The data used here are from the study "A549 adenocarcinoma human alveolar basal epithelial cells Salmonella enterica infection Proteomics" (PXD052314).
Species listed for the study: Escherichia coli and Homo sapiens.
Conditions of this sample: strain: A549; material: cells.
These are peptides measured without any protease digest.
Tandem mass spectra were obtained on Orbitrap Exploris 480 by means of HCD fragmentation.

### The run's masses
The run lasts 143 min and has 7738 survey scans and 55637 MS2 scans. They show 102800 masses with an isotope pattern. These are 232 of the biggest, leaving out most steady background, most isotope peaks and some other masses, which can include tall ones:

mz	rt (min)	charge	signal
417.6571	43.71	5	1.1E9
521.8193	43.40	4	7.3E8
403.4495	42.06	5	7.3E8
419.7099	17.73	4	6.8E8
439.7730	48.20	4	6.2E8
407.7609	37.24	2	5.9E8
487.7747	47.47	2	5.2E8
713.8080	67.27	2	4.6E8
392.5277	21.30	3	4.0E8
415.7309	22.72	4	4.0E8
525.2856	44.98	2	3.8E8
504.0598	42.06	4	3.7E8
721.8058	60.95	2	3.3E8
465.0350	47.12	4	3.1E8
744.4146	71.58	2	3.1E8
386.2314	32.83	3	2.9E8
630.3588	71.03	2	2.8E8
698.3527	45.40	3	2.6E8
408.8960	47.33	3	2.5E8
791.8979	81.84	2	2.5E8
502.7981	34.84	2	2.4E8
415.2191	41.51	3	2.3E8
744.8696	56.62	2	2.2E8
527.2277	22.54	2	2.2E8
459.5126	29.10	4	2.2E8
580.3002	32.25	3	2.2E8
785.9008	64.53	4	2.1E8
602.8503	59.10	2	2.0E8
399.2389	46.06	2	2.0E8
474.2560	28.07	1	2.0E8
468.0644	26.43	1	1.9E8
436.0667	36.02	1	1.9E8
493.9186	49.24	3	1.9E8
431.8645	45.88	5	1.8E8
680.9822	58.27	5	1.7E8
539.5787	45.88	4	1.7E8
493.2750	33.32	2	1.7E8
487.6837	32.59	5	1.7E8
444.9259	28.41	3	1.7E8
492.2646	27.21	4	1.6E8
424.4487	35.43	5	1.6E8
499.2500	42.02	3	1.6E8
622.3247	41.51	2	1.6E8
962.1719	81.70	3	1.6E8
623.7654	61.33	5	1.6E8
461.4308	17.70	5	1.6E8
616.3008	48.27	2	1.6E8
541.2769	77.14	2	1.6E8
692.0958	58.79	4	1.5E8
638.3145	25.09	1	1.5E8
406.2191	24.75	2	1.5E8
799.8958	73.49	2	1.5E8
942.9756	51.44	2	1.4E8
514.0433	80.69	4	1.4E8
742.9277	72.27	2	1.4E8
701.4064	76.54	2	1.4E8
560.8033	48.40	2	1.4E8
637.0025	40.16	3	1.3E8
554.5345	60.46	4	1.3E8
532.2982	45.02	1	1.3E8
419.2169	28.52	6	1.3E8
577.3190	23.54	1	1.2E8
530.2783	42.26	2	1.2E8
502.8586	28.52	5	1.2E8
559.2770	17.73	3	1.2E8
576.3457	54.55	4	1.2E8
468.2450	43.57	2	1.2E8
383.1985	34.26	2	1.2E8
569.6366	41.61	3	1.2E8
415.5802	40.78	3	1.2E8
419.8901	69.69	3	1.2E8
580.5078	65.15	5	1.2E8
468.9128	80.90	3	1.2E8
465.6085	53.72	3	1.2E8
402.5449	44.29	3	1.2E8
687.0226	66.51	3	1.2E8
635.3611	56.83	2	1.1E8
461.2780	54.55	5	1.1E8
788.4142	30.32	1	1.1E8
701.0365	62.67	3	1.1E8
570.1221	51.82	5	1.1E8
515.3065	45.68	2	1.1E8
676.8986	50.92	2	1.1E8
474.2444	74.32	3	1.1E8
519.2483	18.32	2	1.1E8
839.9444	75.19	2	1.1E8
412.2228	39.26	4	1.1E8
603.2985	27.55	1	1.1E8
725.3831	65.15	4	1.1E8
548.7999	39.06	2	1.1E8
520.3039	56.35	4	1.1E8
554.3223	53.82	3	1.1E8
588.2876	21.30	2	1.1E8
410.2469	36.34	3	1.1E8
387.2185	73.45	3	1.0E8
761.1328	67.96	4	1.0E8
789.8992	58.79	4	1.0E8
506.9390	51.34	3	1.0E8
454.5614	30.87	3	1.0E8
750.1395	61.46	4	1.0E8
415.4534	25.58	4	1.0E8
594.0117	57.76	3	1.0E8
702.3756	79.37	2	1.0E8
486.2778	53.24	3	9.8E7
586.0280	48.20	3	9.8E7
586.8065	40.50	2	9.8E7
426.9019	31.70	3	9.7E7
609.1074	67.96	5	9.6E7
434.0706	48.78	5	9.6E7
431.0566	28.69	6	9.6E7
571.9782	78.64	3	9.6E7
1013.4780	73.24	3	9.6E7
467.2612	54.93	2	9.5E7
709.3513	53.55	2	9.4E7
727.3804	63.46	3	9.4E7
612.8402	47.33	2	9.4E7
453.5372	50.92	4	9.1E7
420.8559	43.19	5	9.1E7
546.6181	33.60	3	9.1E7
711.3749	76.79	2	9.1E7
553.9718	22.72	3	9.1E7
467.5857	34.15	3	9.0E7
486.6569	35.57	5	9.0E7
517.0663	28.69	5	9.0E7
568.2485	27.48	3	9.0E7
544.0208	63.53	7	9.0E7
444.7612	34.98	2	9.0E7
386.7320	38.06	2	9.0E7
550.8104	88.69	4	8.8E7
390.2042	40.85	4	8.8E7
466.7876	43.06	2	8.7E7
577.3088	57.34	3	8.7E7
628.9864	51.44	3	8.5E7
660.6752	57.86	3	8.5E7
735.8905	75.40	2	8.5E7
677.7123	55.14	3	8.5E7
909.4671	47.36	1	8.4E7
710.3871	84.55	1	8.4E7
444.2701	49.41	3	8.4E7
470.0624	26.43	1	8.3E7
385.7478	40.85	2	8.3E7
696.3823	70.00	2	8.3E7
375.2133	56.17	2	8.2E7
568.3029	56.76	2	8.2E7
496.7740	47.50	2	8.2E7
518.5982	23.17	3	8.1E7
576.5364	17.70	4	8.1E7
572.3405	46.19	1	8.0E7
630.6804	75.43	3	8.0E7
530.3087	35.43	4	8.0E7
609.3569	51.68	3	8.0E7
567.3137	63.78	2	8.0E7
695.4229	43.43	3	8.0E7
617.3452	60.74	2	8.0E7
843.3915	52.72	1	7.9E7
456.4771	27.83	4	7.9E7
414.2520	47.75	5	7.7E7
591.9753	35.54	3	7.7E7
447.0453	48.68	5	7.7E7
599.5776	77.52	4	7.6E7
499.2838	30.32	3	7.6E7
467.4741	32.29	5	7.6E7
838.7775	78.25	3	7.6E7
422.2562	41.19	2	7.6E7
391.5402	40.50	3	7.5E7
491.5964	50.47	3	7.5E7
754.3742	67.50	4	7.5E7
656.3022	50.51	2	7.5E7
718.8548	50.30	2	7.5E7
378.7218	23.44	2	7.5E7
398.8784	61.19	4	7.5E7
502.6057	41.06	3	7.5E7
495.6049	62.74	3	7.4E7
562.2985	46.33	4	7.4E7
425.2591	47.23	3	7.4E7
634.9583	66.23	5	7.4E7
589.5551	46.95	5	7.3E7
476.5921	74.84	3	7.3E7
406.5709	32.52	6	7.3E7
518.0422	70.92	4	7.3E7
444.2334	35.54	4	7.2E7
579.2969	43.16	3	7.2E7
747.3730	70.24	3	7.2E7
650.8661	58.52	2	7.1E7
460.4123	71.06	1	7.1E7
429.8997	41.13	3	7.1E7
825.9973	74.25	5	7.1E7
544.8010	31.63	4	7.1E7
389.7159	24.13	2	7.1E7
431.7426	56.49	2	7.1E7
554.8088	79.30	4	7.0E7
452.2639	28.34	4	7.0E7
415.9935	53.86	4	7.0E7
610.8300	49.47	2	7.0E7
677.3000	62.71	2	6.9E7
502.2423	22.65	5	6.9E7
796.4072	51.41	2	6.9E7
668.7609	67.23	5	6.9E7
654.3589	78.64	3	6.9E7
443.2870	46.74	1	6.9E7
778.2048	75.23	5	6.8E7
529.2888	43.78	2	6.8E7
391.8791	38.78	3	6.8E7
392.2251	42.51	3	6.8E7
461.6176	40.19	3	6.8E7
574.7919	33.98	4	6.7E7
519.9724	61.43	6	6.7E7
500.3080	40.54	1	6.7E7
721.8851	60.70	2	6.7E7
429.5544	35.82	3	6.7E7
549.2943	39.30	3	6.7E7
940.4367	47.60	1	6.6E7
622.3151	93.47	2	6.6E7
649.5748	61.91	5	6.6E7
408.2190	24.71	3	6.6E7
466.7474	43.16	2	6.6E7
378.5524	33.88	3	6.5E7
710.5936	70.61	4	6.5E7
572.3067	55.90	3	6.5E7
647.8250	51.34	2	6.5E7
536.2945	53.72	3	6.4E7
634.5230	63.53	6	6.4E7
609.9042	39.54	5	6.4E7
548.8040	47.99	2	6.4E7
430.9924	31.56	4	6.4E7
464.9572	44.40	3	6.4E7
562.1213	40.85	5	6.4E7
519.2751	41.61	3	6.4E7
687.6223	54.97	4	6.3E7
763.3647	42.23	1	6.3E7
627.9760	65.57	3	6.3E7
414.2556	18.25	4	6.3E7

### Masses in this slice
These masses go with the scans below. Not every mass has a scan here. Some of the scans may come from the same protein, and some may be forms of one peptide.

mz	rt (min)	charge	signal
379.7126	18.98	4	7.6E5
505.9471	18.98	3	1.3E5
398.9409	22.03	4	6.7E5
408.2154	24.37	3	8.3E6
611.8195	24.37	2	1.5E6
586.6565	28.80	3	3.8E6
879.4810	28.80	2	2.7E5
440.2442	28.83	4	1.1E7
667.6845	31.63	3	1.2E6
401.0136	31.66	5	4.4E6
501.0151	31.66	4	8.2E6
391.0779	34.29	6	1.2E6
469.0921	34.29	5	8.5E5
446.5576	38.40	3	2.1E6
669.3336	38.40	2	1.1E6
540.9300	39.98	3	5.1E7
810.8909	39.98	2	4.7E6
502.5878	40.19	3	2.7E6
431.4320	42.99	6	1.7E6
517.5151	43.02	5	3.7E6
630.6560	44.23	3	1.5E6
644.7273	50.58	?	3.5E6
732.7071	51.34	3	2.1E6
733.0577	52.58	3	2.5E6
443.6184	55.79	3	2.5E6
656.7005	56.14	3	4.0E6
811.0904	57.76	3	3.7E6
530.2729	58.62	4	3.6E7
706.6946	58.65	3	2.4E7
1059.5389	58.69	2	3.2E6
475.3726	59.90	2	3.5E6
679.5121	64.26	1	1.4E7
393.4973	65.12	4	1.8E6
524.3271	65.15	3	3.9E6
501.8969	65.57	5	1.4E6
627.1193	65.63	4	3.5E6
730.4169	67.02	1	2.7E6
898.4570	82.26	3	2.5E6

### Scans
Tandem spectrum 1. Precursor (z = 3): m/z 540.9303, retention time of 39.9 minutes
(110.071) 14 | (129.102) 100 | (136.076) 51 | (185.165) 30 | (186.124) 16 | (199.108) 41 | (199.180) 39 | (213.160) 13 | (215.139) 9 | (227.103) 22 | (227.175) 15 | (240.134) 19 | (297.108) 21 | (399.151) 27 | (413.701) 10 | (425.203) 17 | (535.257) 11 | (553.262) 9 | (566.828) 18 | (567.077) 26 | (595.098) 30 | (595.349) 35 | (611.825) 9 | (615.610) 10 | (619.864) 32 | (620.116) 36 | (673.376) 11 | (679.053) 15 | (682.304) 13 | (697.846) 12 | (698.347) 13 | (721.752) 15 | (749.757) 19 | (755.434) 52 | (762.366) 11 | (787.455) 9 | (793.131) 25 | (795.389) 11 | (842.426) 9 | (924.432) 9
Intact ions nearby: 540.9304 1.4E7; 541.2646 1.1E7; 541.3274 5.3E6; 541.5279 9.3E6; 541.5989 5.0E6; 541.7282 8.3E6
Call: PEGDLGKEIEQKYD
Match confidence: almost certain
Interpreted peaks:
136.076,Imm-Y
199.108,a2
227.103,b2
297.108,y2
399.151,b4
413.701,b8++
425.203,y3
535.257,p-NH3+++
553.262,y4
611.825,y10++
682.304,y5
697.846,y12++
698.347,y12++ isotope
762.366,y13++
795.389,y6
924.432,y7

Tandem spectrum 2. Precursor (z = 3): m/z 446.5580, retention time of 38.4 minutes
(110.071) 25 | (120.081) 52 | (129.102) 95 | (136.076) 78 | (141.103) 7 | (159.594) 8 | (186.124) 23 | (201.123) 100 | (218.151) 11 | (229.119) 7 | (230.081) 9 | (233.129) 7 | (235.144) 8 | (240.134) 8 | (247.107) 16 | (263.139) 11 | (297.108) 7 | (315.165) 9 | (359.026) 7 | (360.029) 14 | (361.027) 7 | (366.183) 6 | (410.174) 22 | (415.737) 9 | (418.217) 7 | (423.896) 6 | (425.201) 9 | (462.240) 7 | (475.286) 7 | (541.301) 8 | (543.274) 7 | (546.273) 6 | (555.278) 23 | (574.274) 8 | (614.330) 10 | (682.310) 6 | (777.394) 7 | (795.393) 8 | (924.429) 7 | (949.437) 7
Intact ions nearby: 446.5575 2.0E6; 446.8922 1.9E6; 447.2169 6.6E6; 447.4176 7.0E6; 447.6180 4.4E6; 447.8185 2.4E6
Compared with scan 1, the neutral mass is about 283.12 Da lighter. Shared peaks include that scan's y2, y3, y5, y6 and y7.
Call: DLGKEIEQKYD
Match confidence: almost certain
Interpreted peaks:
136.076,Imm-Y
201.123,a2
229.119,b2
263.139,b5-H2O++
297.108,y2
315.165,internal GKE
425.201,y3
543.274,b5
546.273,y9-H2O++
555.278,y9++
682.310,y5
795.393,y6
924.429,y7

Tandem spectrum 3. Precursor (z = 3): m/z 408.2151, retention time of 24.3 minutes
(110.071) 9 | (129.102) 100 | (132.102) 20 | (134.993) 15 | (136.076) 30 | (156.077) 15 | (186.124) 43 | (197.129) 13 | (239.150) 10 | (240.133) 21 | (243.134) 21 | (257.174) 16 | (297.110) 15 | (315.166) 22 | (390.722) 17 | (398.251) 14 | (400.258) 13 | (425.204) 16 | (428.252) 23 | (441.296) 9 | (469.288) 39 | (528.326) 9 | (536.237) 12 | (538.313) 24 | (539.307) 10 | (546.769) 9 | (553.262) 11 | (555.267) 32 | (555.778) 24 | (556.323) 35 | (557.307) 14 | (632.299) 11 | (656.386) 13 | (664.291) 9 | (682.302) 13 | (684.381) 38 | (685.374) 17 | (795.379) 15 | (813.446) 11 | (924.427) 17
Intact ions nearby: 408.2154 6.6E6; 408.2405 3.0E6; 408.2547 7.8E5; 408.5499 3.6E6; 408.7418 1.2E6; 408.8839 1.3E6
Relative to scan 2, the neutral mass is about 115.03 Da lighter. Shared peaks include scan 2's y2, y3, y5, y6, y7 and y9++. Moved by the same mass: scan 2's b5 to 428.252 (b4 here).
Call: LGKEIEQKYD
Match confidence: almost certain
Interpreted peaks:
136.076,Imm-Y
297.110,y2
315.166,internal GKE
390.722,b7-H2O++
400.258,a4
425.204,y3
428.252,b4
536.237,y4-NH3
546.769,y9-NH3++
553.262,y4
555.267,y9++
664.291,y5-H2O
682.302,y5
795.379,y6
924.427,y7

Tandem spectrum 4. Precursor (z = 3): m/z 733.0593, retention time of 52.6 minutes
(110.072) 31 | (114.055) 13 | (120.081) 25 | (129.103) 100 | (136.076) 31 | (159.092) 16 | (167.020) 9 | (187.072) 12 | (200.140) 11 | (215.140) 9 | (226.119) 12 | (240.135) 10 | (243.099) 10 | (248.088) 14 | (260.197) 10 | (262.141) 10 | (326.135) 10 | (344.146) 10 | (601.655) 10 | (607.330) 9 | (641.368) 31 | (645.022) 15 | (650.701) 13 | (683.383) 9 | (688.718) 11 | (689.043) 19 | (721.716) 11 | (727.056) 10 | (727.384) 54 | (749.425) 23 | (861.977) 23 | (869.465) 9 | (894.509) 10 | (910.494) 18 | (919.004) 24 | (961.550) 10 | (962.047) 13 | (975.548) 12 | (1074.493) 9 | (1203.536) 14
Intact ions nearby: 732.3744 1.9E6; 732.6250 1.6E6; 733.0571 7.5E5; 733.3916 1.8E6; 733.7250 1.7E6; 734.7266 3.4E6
Call: [Acetyl]-AETVADTRRLITKPQNLND
Match confidence: highly likely
Interpreted peaks:
114.055,b1
243.099,b2
248.088,y2
326.135,b3-H2O
344.146,b3
727.056,p-H2O+++
727.384,p-NH3+++
749.425,b13++
861.977,b15++
869.465,y15-NH3++
910.494,b16-NH3++
919.004,b16++
975.548,b17++

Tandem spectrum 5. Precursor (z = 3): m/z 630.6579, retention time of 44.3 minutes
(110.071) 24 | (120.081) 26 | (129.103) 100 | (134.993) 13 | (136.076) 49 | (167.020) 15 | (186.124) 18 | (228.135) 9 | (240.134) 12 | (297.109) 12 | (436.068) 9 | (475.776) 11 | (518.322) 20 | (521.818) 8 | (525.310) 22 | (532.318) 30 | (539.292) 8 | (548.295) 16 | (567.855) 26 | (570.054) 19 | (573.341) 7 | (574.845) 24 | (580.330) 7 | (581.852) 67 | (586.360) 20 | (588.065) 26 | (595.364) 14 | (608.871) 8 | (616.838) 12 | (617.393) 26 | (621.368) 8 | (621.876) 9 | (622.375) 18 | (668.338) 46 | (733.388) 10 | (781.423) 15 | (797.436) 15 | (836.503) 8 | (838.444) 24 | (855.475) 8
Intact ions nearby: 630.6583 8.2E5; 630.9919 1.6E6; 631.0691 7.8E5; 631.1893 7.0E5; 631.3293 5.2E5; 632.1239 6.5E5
Relative to scan 1, this peptide measures about 269.18 Da heavier. The peaks in common include scan 1's y2. Shifted by that mass, divided by the ion's charge: that scan's b4 to 668.338 (b6 here), b8++ to 548.295 (b10++ here).
Call: RLPEGDLGKEIEQKYD
Match confidence: highly likely
Interpreted peaks:
136.076,Imm-Y
240.134,b4-NH3++
297.109,y2
539.292,b10-H2O++
548.295,b10++
668.338,b6
733.388,b13++
781.423,b7
797.436,b14++
838.444,b8

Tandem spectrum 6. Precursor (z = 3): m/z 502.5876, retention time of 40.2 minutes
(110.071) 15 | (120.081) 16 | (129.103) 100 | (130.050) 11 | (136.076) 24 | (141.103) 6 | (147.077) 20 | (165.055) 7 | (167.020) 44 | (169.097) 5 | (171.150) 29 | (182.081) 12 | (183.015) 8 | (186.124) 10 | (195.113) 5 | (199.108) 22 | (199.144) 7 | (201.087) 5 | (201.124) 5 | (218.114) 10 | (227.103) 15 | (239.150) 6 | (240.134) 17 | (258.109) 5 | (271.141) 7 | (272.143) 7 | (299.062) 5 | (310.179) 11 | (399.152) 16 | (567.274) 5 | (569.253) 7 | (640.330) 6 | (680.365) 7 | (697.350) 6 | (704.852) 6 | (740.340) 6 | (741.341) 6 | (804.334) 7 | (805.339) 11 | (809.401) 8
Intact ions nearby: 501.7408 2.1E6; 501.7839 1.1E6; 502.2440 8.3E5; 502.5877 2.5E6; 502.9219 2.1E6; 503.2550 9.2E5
Relative to scan 1, this peptide measures about 115.03 Da lighter. Recurring here: scan 1's b2 and b4. Shifted by that mass: scan 1's y2 to 182.081 (y1 here), y3 to 310.179 (y2 here), y5 to 567.274 (y4 here), y6 to 680.365 (y5 here), y7 to 809.401 (y6 here).
Call: PEGDLGKEIEQKY
Match confidence: almost certain
Interpreted peaks:
136.076,Imm-Y
147.077,y2-NH3++
182.081,y1
199.108,a2
227.103,b2
310.179,y2
399.152,b4
567.274,y4
569.253,b6
640.330,y11++
680.365,y5
697.350,b7
704.852,y12++
809.401,y6

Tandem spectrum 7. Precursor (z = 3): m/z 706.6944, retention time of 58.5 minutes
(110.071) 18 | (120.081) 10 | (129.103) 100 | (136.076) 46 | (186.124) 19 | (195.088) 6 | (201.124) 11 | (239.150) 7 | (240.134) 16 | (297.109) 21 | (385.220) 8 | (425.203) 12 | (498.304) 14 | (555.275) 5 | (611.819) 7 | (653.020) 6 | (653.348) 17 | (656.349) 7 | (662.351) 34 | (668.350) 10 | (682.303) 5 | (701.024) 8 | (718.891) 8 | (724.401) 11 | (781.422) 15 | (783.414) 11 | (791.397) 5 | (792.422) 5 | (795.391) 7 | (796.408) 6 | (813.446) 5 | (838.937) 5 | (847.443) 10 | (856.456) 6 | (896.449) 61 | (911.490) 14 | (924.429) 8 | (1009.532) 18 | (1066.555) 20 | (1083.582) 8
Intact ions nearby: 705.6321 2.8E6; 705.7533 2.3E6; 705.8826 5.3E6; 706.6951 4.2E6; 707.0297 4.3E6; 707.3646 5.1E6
Against scan 5, the neutral mass is about 228.11 Da heavier. Recurring here: scan 5's y2. Shifted by that mass, divided by the ion's charge: scan 5's b6 to 896.449 (b8 here), b7 to 1009.532 (b9 here), b8 to 1066.555 (b10 here), b10++ to 662.351 (b12++ here), b13++ to 847.443 (b15++ here).
Call: DLRLPEGDLGKEIEQKYD
Match confidence: almost certain
Interpreted peaks:
136.076,Imm-Y
186.124,internal GK
201.124,a2
297.109,y2
385.220,b3
425.203,y3
498.304,b4
555.275,y9++
611.819,y10++
653.348,b12-H2O++
662.351,b12++
668.350,y17+++
682.303,y5
701.024,p-NH3+++
718.891,b13++
724.401,b6
781.422,b7
783.414,b14++
795.391,y6
838.937,b15-NH3++
847.443,b15++
896.449,b8
911.490,b16++
924.429,y7
1009.532,b9
1066.555,b10

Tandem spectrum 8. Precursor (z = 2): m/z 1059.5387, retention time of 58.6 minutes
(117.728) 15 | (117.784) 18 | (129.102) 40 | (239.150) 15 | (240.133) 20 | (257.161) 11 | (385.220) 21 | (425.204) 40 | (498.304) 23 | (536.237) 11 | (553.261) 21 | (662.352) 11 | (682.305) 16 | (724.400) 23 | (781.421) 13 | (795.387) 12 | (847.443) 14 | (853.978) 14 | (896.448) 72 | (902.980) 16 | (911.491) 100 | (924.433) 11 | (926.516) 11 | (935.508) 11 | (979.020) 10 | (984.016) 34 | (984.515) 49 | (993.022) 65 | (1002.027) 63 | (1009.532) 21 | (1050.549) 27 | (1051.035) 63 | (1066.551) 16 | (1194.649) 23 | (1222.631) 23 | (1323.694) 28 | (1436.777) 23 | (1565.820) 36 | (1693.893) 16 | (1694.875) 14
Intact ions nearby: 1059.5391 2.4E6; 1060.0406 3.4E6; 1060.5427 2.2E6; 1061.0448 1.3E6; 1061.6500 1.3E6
Same neutral mass as scan 7, at another charge and at about the same time. Recurring here: that scan's b10, b12++, b15++, b16++, y3, y5, y6 and y7.
Call: DLRLPEGDLGKEIEQKYD
Match confidence: almost certain
Interpreted peaks:
257.161,internal QK
385.220,b3
425.204,y3
498.304,b4
536.237,y4-NH3
553.261,y4
662.352,b12++
682.305,y5
724.400,b6
781.421,b7
795.387,y6
847.443,b15++
896.448,b8
902.980,b16-NH3++
911.491,b16++
924.433,y7
984.016,b17-H2O++
984.515,b17-NH3++
993.022,b17++
1002.027,y17++
1009.532,b9
1051.035,p-NH3++
1066.551,b10
1194.649,b11
1222.631,y10
1323.694,b12
1436.777,b13
1565.820,b14

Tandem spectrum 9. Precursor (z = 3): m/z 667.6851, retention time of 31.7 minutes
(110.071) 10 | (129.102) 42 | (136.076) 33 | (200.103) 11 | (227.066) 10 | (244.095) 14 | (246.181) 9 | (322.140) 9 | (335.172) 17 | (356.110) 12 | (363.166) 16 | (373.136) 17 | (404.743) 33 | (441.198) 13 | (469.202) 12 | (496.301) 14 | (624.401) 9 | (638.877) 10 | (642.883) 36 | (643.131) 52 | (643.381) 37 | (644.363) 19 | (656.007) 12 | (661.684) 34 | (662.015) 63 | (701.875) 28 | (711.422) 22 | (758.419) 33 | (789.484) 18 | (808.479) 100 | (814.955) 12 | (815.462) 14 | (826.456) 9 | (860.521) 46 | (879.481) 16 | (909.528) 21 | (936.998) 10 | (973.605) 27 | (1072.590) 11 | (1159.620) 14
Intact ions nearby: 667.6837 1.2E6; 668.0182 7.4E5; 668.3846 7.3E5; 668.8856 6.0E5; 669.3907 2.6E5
Call: QDEIIDKSYTPSKIRHA
Match confidence: almost certain
Interpreted peaks:
110.071,Imm-H
136.076,Imm-Y
227.066,b2-NH3
244.095,b2
356.110,b3-NH3
373.136,b3
404.743,y7++
496.301,y4
624.401,y5
644.363,y11++
661.684,p-H2O+++
662.015,p-NH3+++
701.875,y12++
711.422,y6
758.419,y13++
808.479,y7
814.955,y14++
815.462,y14++ isotope
879.481,y15++
909.528,y8
936.998,y16++
1072.590,y9
1159.620,y10
Likely also present: AGAYIASQTVKKV/2 at m/z 668.39, with b3 200.103, y2 246.181, b4 363.166, y7 789.484, y8 860.521, y9 973.605

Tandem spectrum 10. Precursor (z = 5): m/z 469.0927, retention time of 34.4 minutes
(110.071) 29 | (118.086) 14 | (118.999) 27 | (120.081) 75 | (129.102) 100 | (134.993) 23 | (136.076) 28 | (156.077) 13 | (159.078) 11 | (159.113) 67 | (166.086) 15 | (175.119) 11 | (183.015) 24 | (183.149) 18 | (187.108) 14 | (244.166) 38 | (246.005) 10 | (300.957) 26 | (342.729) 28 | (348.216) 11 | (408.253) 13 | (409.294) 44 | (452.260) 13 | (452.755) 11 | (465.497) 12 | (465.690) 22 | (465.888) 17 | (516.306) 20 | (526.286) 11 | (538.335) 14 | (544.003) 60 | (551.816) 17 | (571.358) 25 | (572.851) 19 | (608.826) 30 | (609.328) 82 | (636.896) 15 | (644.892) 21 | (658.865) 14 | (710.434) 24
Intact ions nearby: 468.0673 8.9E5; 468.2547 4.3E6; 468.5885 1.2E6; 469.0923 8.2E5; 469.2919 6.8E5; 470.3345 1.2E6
Call: RVKTNLPIFKLKESTVRRR
Match confidence: highly likely
Interpreted peaks:
120.081,b2-NH3++
175.119,y1
244.166,y3++
348.216,b6-NH3++
452.260,y7++
465.497,p-H2O^5
465.690,p-NH3^5
465.888,p-NH3^5 isotope
516.306,y8++
544.003,y13+++
572.851,y9++
636.896,y10++
710.434,y11++

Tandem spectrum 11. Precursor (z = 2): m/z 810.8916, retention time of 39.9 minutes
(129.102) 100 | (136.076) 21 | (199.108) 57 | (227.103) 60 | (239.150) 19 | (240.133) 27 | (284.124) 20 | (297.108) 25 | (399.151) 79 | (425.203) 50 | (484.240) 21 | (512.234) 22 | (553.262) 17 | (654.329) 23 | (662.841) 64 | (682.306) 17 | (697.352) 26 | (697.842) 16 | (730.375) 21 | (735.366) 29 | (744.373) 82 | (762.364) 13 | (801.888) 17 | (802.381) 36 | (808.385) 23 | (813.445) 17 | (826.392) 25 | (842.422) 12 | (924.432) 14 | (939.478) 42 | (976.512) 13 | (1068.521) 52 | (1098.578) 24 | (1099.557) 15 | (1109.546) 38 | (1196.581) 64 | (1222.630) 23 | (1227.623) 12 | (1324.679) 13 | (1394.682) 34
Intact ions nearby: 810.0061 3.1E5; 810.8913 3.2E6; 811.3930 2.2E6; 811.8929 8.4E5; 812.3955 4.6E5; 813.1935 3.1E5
The same neutral mass as scan 1, in a different charge state and at about the same time. The peaks in common include scan 1's b4, y2, y3, y4, y5, y7, y12++ and y13++.
Call: PEGDLGKEIEQKYD
Match confidence: almost certain
Interpreted peaks:
136.076,Imm-Y
199.108,a2
227.103,b2
284.124,b3
297.108,y2
399.151,b4
425.203,y3
484.240,a5
512.234,b5
553.262,y4
654.329,b12-NH3++
662.841,b12++
682.306,y5
697.352,b7
697.842,y12++
735.366,b13-H2O++
744.373,b13++
762.364,y13++
801.888,p-H2O++
802.381,p-NH3++
808.385,b8-H2O
826.392,b8
924.432,y7
939.478,b9
1068.521,b10
1109.546,y9
1196.581,b11
1222.630,y10
1324.679,b12
1394.682,y12

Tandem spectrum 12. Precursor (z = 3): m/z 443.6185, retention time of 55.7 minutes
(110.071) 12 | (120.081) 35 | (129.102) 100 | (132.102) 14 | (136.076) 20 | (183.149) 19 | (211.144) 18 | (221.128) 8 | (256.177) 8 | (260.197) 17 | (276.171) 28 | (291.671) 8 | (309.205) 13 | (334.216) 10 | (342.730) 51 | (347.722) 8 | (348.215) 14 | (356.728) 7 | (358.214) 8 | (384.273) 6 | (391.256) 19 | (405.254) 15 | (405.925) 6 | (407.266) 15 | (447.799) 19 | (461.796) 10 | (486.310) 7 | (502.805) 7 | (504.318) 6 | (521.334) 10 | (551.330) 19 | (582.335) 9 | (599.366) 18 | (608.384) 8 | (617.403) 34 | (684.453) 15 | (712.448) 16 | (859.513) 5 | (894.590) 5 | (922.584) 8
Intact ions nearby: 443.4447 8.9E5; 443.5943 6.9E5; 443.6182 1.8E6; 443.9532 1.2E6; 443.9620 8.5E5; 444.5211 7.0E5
Call: RVKTNLPIFKL
Match confidence: almost certain
Interpreted peaks:
120.081,b2-NH3++
132.102,y1
256.177,b2
260.197,y2
291.671,b5-NH3++
309.205,y5++
347.722,b6-H2O++
348.215,b6-NH3++
356.728,b6++
358.214,internal PIF
384.273,b3
405.254,b7++
407.266,y3
461.796,b8++
486.310,internal PIFK
582.335,b5-NH3
599.366,b5
617.403,y5
684.453,a6
712.448,b6
894.590,a8
922.584,b8

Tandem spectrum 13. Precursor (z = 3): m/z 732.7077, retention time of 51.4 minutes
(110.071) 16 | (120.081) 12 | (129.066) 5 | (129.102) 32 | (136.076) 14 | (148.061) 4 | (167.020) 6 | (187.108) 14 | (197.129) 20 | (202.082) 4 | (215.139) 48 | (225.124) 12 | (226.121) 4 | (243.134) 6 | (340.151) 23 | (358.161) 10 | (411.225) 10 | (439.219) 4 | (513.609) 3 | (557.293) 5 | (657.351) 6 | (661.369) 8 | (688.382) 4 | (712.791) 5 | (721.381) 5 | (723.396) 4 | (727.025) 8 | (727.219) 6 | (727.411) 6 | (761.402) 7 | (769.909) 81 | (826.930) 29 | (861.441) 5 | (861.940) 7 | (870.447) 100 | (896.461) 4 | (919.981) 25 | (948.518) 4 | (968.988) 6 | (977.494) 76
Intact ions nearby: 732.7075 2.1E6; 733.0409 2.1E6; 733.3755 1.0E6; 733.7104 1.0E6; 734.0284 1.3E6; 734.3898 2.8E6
Call: EIDVSNPQTVGVGRGRFTTY
Match confidence: highly likely
Interpreted peaks:
120.081,Imm-F
136.076,Imm-Y
187.108,internal VS
202.082,internal SN
215.139,a2
225.124,b2-H2O
226.121,internal PQ
243.134,b2
340.151,b3-H2O
358.161,b3
439.219,b4-H2O
557.293,y10++
657.351,y12++
721.381,y13++
727.025,p-NH3+++
761.402,y14-NH3++
769.909,y14++
826.930,y15++
861.441,y16-H2O++
861.940,y16-NH3++
870.447,y16++
919.981,y17++
968.988,y18-NH3++
977.494,y18++

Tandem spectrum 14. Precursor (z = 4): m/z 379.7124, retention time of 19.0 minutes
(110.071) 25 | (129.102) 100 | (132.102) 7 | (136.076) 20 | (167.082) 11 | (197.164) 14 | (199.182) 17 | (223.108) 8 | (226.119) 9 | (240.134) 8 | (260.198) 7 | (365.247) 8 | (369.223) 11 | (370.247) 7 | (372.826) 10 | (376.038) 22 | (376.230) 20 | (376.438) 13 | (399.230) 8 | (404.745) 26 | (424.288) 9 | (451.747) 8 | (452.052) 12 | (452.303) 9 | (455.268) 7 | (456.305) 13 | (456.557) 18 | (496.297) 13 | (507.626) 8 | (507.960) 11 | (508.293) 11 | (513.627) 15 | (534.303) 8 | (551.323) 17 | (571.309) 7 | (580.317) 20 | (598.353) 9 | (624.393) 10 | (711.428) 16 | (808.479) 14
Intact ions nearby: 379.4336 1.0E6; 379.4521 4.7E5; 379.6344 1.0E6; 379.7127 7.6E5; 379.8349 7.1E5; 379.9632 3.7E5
Compared with scan 9, the neutral mass is about 485.21 Da lighter. Recurring here: that scan's y4, y5, y6, y7 and y7++.
Call: IDKSYTPSKIRHA
Match confidence: almost certain
Interpreted peaks:
110.071,Imm-H
136.076,Imm-Y
404.745,y7++
455.268,y8++
496.297,y4
571.309,y10-H2O++
580.317,y10++
624.393,y5
711.428,y6
808.479,y7

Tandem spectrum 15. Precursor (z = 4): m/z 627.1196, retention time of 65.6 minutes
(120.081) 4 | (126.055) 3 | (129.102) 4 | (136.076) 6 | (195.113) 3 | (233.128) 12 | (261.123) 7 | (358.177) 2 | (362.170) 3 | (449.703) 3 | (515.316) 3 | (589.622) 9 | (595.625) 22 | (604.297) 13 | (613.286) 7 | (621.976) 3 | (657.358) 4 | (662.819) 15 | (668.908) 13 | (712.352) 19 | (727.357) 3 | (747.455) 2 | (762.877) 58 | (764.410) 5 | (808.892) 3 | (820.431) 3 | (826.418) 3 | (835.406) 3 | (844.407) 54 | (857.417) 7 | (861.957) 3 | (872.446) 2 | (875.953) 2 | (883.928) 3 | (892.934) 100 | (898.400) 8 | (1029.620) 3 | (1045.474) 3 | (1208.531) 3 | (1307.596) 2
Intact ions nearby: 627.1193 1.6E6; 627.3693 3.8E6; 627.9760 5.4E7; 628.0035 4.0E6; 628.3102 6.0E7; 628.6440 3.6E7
Call: ELERESKVVVPPLPGKAFLRQL
Match confidence: about even
Interpreted peaks:
120.081,Imm-F
515.316,y9++
668.908,y12++
747.455,y6
872.446,b7
1029.620,y9

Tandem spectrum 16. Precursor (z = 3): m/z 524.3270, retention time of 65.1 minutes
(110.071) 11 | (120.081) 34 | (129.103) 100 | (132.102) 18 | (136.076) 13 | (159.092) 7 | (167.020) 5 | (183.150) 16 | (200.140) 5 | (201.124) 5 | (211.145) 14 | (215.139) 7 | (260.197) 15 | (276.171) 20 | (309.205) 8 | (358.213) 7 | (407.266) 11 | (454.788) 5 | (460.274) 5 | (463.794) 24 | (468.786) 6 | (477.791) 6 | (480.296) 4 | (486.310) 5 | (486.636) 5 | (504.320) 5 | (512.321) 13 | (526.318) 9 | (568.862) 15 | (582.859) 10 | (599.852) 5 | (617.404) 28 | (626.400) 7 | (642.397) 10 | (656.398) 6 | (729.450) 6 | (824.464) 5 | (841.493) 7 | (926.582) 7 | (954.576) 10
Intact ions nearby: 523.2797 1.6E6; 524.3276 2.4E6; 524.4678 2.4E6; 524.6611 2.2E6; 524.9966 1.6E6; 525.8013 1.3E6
Against scan 12, the neutral mass is about 242.13 Da heavier. Recurring here: that scan's y1, y2, y3, y5 and y5++. Shifted by that mass, divided by the ion's charge: that scan's b3 to 626.400 (b5 here), b5 to 841.493 (b7 here), b6 to 954.576 (b8 here), b6++ to 477.791 (b8++ here), b7++ to 526.318 (b9++ here).
Call: EIRVKTNLPIFKL
Match confidence: almost certain
Interpreted peaks:
120.081,Imm-F
132.102,y1
215.139,a2
260.197,y2
309.205,y5++
358.213,internal PIF
407.266,y3
468.786,b8-H2O++
477.791,b8++
480.296,b4-H2O
486.310,internal PIFK
526.318,b9++
582.859,b10++
617.404,y5
626.400,b5
656.398,b11++
824.464,b7-NH3
841.493,b7
926.582,a8
954.576,b8

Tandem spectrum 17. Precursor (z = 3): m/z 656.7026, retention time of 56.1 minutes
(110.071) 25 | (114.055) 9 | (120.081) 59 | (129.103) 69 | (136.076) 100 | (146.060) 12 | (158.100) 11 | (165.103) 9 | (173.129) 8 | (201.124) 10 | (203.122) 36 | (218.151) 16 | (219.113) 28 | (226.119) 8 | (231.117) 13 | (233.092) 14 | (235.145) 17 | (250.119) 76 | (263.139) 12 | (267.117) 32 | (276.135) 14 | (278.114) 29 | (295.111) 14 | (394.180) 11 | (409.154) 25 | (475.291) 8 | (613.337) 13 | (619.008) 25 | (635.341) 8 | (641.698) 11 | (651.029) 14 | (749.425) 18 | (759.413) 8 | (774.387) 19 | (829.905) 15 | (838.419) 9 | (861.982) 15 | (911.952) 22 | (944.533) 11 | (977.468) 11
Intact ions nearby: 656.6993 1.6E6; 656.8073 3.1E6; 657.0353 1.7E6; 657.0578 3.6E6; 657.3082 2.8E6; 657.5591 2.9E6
Relative to scan 4, this peptide measures about 229.07 Da lighter. The peaks in common include scan 4's b1, b13++ and b15++.
Call: [Acetyl]-AETVADTRRLITKPQNL
Match confidence: about even
Interpreted peaks:
114.055,b1
651.029,p-NH3+++
749.425,b13++
861.982,b15++
Likely also present: NYMVYMFQYDSTHGKFHGTVKA/4 at m/z 656.81, with y2 218.151, b2 278.114, b3 409.154, y5 475.291, y7 759.413, y9 944.533

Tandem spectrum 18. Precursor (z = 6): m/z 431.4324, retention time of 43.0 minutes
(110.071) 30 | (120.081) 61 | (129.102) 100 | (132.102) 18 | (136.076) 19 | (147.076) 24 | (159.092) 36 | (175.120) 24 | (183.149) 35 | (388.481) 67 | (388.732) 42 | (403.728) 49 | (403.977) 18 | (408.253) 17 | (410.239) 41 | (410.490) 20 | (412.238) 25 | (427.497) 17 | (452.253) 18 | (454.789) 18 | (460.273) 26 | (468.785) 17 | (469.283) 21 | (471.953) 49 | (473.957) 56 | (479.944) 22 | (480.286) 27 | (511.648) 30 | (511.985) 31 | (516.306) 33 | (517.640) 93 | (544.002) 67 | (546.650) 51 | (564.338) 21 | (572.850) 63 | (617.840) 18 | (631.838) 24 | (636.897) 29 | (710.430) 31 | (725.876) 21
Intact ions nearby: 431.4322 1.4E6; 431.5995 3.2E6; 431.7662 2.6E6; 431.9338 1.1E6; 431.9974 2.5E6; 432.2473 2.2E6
Against scan 10, the neutral mass is about 242.12 Da heavier. Shared peaks include that scan's y1, y8++, y9++, y10++, y11++ and y13+++.
Call: EIRVKTNLPIFKLKESTVRRR
Match confidence: highly likely
Interpreted peaks:
120.081,Imm-F
175.120,y1
468.785,b8-H2O++
473.957,y11+++
511.648,y12+++
511.985,y12+++ isotope
516.306,y8++
544.002,y13+++
564.338,y9-NH3++
572.850,y9++
636.897,y10++
710.430,y11++

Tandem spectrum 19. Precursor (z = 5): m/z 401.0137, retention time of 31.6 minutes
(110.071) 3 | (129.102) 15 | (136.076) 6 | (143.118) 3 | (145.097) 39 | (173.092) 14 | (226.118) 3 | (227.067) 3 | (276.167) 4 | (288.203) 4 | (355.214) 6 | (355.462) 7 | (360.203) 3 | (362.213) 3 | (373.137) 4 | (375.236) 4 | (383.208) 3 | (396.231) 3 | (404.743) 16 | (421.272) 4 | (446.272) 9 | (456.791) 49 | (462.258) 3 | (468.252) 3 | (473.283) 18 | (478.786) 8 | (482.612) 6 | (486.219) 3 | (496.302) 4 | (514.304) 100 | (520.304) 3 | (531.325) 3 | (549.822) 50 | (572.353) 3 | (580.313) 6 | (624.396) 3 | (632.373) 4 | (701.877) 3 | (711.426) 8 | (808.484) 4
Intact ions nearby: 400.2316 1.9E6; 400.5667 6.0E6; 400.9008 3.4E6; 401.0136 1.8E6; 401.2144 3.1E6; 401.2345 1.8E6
The same neutral mass as scan 9, in a different charge state and at about the same time. Recurring here: that scan's b3, y4, y5, y6, y7, y7++ and y12++.
Call: QDEIIDKSYTPSKIRHA
Match confidence: almost certain
Interpreted peaks:
110.071,Imm-H
136.076,Imm-Y
227.067,b2-NH3
373.137,b3
383.208,y3
396.231,y7-NH3++
404.743,y7++
468.252,y12+++
486.219,b4
496.302,y4
580.313,y10++
624.396,y5
701.877,y12++
711.426,y6
808.484,y7

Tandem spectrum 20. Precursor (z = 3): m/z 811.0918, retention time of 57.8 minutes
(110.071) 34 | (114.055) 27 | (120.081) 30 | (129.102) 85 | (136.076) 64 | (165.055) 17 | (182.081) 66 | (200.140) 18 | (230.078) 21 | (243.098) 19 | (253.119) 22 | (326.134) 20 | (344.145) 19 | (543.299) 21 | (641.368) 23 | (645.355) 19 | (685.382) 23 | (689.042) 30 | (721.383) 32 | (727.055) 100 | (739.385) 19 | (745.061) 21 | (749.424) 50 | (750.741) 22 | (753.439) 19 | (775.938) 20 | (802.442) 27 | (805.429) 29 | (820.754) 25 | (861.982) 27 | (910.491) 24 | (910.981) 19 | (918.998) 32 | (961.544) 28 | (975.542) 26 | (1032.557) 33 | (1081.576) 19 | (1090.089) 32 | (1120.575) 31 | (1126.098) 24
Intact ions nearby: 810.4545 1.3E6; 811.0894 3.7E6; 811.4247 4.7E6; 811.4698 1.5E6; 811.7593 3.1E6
Against scan 4, the neutral mass is about 234.10 Da heavier. The peaks in common include scan 4's b1, b2, b3, b13++, b15++, b16++ and b17++.
Call: [Acetyl]-AETVADTRRLITKPQNLNDAY
Match confidence: almost certain
Interpreted peaks:
114.055,b1
136.076,Imm-Y
182.081,y1
230.078,internal ND
243.098,b2
253.119,y2
326.134,b3-H2O
344.145,b3
685.382,b12++
749.424,b13++
861.982,b15++
910.491,b16-NH3++
918.998,b16++
975.542,b17++
1032.557,b18++
1081.576,b19-NH3++
1090.089,b19++

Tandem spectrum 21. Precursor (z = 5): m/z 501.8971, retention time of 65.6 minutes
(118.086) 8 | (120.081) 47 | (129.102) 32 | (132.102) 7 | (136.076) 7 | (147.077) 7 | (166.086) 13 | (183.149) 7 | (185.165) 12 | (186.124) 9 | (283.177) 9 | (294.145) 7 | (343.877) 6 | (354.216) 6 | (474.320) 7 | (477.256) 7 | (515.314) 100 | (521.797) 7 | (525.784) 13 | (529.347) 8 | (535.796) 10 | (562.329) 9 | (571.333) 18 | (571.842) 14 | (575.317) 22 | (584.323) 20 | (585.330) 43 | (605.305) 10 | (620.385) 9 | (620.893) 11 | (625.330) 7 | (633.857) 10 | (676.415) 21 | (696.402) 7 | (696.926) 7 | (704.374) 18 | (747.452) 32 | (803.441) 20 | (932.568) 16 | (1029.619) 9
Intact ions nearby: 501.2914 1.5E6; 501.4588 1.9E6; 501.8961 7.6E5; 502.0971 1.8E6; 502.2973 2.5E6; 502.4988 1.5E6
Call: ELERESKVVVPPLPGKAFLRQL
Match confidence: highly likely
Interpreted peaks:
120.081,Imm-F
132.102,y1
186.124,internal GK
283.177,internal PGK
343.877,y9+++
354.216,internal PGKA
477.256,b8-H2O++
515.314,y9++
529.347,y4
535.796,b9++
585.330,b10++
620.385,y11++
633.857,b11++
676.415,y5
747.452,y6
932.568,y8
1029.619,y9

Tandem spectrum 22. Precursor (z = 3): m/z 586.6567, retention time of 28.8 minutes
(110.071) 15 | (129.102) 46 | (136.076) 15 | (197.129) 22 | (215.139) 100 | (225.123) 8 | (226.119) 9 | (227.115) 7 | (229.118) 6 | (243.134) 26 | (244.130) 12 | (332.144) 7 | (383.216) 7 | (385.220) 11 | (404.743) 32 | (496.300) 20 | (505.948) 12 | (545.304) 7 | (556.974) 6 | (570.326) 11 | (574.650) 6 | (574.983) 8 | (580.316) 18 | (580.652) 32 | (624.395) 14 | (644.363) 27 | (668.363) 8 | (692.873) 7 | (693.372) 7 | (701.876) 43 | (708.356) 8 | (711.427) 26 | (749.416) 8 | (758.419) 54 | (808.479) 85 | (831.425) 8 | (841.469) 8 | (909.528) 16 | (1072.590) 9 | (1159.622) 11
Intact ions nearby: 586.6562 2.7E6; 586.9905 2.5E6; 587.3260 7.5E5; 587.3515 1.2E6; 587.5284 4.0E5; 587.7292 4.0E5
Relative to scan 14, this peptide measures about 242.13 Da heavier. Shared peaks include that scan's y4, y5, y6, y7, y7++ and y10++.
Call: EIIDKSYTPSKIRHA
Match confidence: almost certain
Interpreted peaks:
110.071,Imm-H
136.076,Imm-Y
215.139,a2
225.123,b2-H2O
227.115,y2
229.118,internal ID
243.134,b2
244.130,internal DK
383.216,y3
404.743,y7++
496.300,y4
505.948,y13+++
580.316,y10++
580.652,p-H2O+++
624.395,y5
644.363,y11++
668.363,b6-H2O
692.873,y12-H2O++
693.372,y12-H2O++ isotope
701.876,y12++
711.427,y6
749.416,y13-H2O++
758.419,y13++
808.479,y7
831.425,b7-H2O
909.528,y8
1072.590,y9
1159.622,y10

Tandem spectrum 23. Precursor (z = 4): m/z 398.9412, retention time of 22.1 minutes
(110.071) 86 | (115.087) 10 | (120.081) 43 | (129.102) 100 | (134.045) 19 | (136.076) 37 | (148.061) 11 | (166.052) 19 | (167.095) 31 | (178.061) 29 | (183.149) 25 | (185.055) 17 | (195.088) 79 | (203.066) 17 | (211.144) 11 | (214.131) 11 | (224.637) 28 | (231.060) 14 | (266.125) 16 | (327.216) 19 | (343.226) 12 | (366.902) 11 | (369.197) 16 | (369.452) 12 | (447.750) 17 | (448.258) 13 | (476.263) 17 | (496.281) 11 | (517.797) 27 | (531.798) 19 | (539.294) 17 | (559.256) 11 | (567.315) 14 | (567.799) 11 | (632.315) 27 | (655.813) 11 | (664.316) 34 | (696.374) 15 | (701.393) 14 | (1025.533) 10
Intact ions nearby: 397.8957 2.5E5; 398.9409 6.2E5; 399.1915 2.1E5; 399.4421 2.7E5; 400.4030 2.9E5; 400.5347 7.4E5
Call: AGHPLAQNERCLHM[Oxidation]
Match confidence: about even
Interpreted peaks:
110.071,Imm-H
166.052,y1
266.125,b3
476.263,b5
559.256,y9++
632.315,y11-CH4SO++
655.813,y11-NH3++
664.316,y11++

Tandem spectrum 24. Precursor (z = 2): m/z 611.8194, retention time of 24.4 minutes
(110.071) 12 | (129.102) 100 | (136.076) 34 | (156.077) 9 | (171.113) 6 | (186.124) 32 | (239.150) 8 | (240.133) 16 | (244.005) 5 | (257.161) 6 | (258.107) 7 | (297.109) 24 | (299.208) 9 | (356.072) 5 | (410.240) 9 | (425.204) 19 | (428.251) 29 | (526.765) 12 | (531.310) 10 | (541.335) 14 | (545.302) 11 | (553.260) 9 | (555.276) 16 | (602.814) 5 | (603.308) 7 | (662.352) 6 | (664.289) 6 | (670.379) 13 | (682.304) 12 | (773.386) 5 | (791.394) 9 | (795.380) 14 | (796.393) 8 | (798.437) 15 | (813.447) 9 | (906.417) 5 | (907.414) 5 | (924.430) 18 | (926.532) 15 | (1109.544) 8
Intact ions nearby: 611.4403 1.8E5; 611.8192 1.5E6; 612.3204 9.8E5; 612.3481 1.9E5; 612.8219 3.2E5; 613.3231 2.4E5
Same neutral mass as scan 3, in a different charge state and at about the same time. The peaks in common include scan 3's b4, y2, y3, y4, y5, y7 and y9++.
Call: LGKEIEQKYD
Match confidence: almost certain
Interpreted peaks:
136.076,Imm-Y
171.113,b2
186.124,internal GK
257.161,internal QK
258.107,internal EQ
297.109,y2
299.208,b3
410.240,b4-H2O
425.204,y3
428.251,b4
526.765,y8++
541.335,b5
545.302,b9++
553.260,y4
555.276,y9++
602.814,p-H2O++
603.308,p-NH3++
664.289,y5-H2O
670.379,b6
682.304,y5
798.437,b7
906.417,y7-H2O
907.414,y7-NH3
924.430,y7
926.532,b8
1109.544,y9

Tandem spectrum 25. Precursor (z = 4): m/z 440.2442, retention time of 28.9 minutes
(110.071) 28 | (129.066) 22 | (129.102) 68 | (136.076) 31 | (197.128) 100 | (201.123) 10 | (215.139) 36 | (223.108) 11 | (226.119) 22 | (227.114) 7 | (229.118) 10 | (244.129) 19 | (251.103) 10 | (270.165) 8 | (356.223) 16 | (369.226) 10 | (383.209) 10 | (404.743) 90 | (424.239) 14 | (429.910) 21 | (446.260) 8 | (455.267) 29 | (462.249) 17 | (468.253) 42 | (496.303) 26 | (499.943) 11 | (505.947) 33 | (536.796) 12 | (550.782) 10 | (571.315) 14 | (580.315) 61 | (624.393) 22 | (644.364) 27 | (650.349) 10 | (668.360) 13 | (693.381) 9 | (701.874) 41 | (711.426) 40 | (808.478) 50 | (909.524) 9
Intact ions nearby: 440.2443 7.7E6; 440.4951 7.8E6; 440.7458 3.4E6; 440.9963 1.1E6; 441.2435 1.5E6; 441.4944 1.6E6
Same neutral mass as scan 22, at another charge and at about the same time. Shared peaks include that scan's y6, y7, y7++, y8, y10++, y11++, y12++ and y13+++.
Call: EIIDKSYTPSKIRHA
Match confidence: almost certain
Interpreted peaks:
110.071,Imm-H
136.076,Imm-Y
201.123,internal ID-CO
215.139,a2
223.108,internal SY-CO
227.114,y2
229.118,internal ID
244.129,internal DK
251.103,internal SY
270.165,y7+++
404.743,y7++
429.910,y11+++
446.260,y8-H2O++
455.267,y8++
468.253,y12+++
496.303,y4
505.947,y13+++
536.796,y9++
580.315,y10++
624.393,y5
644.364,y11++
668.360,b6-H2O
701.874,y12++
711.426,y6
808.478,y7
909.524,y8

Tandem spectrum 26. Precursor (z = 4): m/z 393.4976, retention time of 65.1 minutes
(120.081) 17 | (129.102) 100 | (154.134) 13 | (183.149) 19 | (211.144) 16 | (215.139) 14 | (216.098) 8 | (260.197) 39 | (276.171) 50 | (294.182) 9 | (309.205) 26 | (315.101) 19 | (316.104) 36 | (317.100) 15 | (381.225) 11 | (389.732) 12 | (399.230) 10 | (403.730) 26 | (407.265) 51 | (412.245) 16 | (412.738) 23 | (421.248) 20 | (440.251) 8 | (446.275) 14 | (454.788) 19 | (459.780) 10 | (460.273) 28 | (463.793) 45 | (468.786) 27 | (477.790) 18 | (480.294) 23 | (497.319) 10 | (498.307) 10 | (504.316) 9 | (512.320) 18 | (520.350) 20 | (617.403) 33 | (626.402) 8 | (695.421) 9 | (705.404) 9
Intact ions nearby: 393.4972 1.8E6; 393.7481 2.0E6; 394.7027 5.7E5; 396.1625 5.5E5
Same neutral mass as scan 16, at another charge and at about the same time. Shared peaks include that scan's b5, b8++, y2, y3, y5 and y5++.
Call: EIRVKTNLPIFKL
Match confidence: almost certain
Interpreted peaks:
120.081,Imm-F
183.149,internal LP-CO
211.144,internal LP
215.139,a2
216.098,internal TN
260.197,y2
276.171,internal FK
309.205,y5++
381.225,b3-H2O
407.265,y3
412.245,b7-H2O++
412.738,b7-NH3++
421.248,b7++
468.786,b8-H2O++
477.790,b8++
480.294,b4-H2O
498.307,b4
520.350,y4
617.403,y5
626.402,b5

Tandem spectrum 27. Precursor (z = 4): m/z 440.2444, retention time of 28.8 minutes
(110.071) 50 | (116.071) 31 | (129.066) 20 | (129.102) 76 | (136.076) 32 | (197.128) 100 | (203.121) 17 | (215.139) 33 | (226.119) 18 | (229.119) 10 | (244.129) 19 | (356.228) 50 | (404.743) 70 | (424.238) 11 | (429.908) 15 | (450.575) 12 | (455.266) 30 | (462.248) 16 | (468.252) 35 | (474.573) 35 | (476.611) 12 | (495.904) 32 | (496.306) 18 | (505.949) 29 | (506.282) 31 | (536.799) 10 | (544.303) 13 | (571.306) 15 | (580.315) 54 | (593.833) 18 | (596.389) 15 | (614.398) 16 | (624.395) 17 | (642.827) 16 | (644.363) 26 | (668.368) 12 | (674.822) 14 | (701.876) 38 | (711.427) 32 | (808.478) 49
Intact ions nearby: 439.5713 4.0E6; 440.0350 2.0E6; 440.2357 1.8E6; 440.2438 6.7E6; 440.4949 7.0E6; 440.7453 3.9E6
The same neutral mass as scan 22, at another charge and at about the same time. The peaks in common include scan 22's y5, y6, y7, y7++, y10++, y11++, y12++ and y13+++.
Call: EIIDKSYTPSKIRHA
Match confidence: almost certain
Interpreted peaks:
110.071,Imm-H
136.076,Imm-Y
215.139,a2
229.119,internal ID
244.129,internal DK
404.743,y7++
429.908,y11+++
455.266,y8++
468.252,y12+++
505.949,y13+++
506.282,y13+++ isotope
536.799,y9++
571.306,y10-H2O++
580.315,y10++
624.395,y5
644.363,y11++
668.368,b6-H2O
701.876,y12++
711.427,y6
808.478,y7

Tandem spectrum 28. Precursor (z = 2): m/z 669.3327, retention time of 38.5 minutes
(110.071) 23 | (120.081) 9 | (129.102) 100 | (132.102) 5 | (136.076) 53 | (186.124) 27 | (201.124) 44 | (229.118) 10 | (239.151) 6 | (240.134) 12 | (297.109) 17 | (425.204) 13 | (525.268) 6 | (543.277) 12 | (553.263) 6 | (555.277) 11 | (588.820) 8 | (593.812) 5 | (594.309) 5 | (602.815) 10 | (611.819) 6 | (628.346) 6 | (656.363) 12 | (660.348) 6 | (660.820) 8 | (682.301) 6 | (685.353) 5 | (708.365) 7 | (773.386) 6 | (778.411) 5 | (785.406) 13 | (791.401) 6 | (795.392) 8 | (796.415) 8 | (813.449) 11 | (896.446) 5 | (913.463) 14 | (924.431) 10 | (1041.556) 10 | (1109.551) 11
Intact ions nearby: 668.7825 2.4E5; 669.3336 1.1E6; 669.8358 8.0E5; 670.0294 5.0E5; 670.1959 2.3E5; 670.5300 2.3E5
Same neutral mass as scan 2, in a different charge state and at about the same time. Shared peaks include that scan's b2, b5, y2, y3, y5, y6, y7 and y9++.
Call: DLGKEIEQKYD
Match confidence: almost certain
Interpreted peaks:
136.076,Imm-Y
186.124,internal GK
201.124,a2
229.118,b2
297.109,y2
425.204,y3
525.268,b5-H2O
543.277,b5
553.263,y4
555.277,y9++
593.812,b10-H2O++
594.309,b10-H2O++ isotope
602.815,b10++
611.819,y10++
656.363,b6
660.820,p-NH3++
682.301,y5
785.406,b7
795.392,y6
896.446,b8-NH3
913.463,b8
924.431,y7
1041.556,b9
1109.551,y9

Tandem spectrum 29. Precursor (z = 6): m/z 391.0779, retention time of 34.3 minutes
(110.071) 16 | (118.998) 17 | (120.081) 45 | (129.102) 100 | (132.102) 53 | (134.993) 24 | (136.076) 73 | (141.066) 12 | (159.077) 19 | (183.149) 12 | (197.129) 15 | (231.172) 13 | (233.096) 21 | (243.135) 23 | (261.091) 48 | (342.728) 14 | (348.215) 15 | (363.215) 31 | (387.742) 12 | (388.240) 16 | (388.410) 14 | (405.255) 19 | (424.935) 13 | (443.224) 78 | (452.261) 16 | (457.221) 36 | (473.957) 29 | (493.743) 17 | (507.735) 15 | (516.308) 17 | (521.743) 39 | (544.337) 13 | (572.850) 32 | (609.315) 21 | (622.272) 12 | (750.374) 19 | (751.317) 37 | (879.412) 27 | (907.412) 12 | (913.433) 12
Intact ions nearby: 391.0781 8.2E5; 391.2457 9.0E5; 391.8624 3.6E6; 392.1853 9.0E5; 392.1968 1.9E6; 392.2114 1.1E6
The same neutral mass as scan 10, at another charge and at about the same time. Recurring here: scan 10's y7++, y8++ and y9++.
Call: RVKTNLPIFKLKESTVRRR
Match confidence: highly likely
Interpreted peaks:
120.081,b2-NH3++
348.215,b6-NH3++
387.742,y6++
388.240,p-NH3^6
388.410,p-NH3^6 isotope
405.255,b7++
424.935,y10+++
452.261,y7++
473.957,y11+++
516.308,y8++
572.850,y9++

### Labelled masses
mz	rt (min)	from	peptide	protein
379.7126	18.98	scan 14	IDKSYTPSKIRHA	SNX3
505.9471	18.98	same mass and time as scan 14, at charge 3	IDKSYTPSKIRHA	SNX3
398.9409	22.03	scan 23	AGHPLAQNERCLHM[Oxidation] (uncertain)	SNX3 (or a close relative), if the peptide is right
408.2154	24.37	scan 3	LGKEIEQKYD	EIF5A (or a close relative)
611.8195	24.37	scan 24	LGKEIEQKYD	EIF5A (or a close relative)
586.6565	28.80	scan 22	EIIDKSYTPSKIRHA	SNX3
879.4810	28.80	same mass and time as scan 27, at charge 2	EIIDKSYTPSKIRHA	SNX3
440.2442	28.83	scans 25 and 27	EIIDKSYTPSKIRHA	SNX3
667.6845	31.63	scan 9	QDEIIDKSYTPSKIRHA	SNX3
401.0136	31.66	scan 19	QDEIIDKSYTPSKIRHA	SNX3
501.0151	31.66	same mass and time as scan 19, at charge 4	QDEIIDKSYTPSKIRHA	SNX3
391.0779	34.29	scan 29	RVKTNLPIFKLKESTVRRR	SNX3
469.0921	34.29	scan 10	RVKTNLPIFKLKESTVRRR	SNX3
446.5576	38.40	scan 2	DLGKEIEQKYD	EIF5A (or a close relative)
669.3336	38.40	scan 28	DLGKEIEQKYD	EIF5A (or a close relative)
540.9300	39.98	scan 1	PEGDLGKEIEQKYD	EIF5A (or a close relative)
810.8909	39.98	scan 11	PEGDLGKEIEQKYD	EIF5A (or a close relative)
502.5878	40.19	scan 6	PEGDLGKEIEQKY	EIF5A (or a close relative)
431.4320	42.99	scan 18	EIRVKTNLPIFKLKESTVRRR	SNX3
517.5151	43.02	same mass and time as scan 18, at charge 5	EIRVKTNLPIFKLKESTVRRR	SNX3
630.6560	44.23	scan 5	RLPEGDLGKEIEQKYD	EIF5A (or a close relative)
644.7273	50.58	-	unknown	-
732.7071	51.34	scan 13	EIDVSNPQTVGVGRGRFTTY	SNX3
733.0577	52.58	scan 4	[Acetyl]-AETVADTRRLITKPQNLND	SNX3
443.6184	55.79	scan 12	RVKTNLPIFKL	SNX3
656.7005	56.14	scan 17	[Acetyl]-AETVADTRRLITKPQNL (uncertain)	SNX3, if the peptide is right
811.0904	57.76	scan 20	[Acetyl]-AETVADTRRLITKPQNLNDAY	SNX3
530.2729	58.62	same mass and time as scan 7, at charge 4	DLRLPEGDLGKEIEQKYD	EIF5A (or a close relative)
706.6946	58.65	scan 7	DLRLPEGDLGKEIEQKYD	EIF5A (or a close relative)
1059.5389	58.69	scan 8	DLRLPEGDLGKEIEQKYD	EIF5A (or a close relative)
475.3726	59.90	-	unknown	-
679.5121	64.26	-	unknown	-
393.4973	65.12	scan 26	EIRVKTNLPIFKL	SNX3
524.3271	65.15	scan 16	EIRVKTNLPIFKL	SNX3
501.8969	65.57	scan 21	ELERESKVVVPPLPGKAFLRQL	SNX3
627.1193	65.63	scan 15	ELERESKVVVPPLPGKAFLRQL (uncertain)	SNX3, if the peptide is right
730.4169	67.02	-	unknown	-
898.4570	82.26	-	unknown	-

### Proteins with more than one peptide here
- Scans 1, 2, 3, 5, 6, 7, 8, 11, 24 and 28: 6 peptides of Eukaryotic translation initiation factor 5A-1 (EIF5A, P63241). These scans cover residues 111-128 of its 154 residues. Each could also come from a close relative.
- Scans 4, 9, 10, 12, 13, 14, 16, 18, 19, 20, 21, 22, 25, 26, 27 and 29: 11 peptides of Sorting nexin-3 (SNX3, O60493). These scans cover residues 2-22, 30-70, 80-101 and 146-162 of its 162 residues. Scans 15, 17 and 23 may belong here too.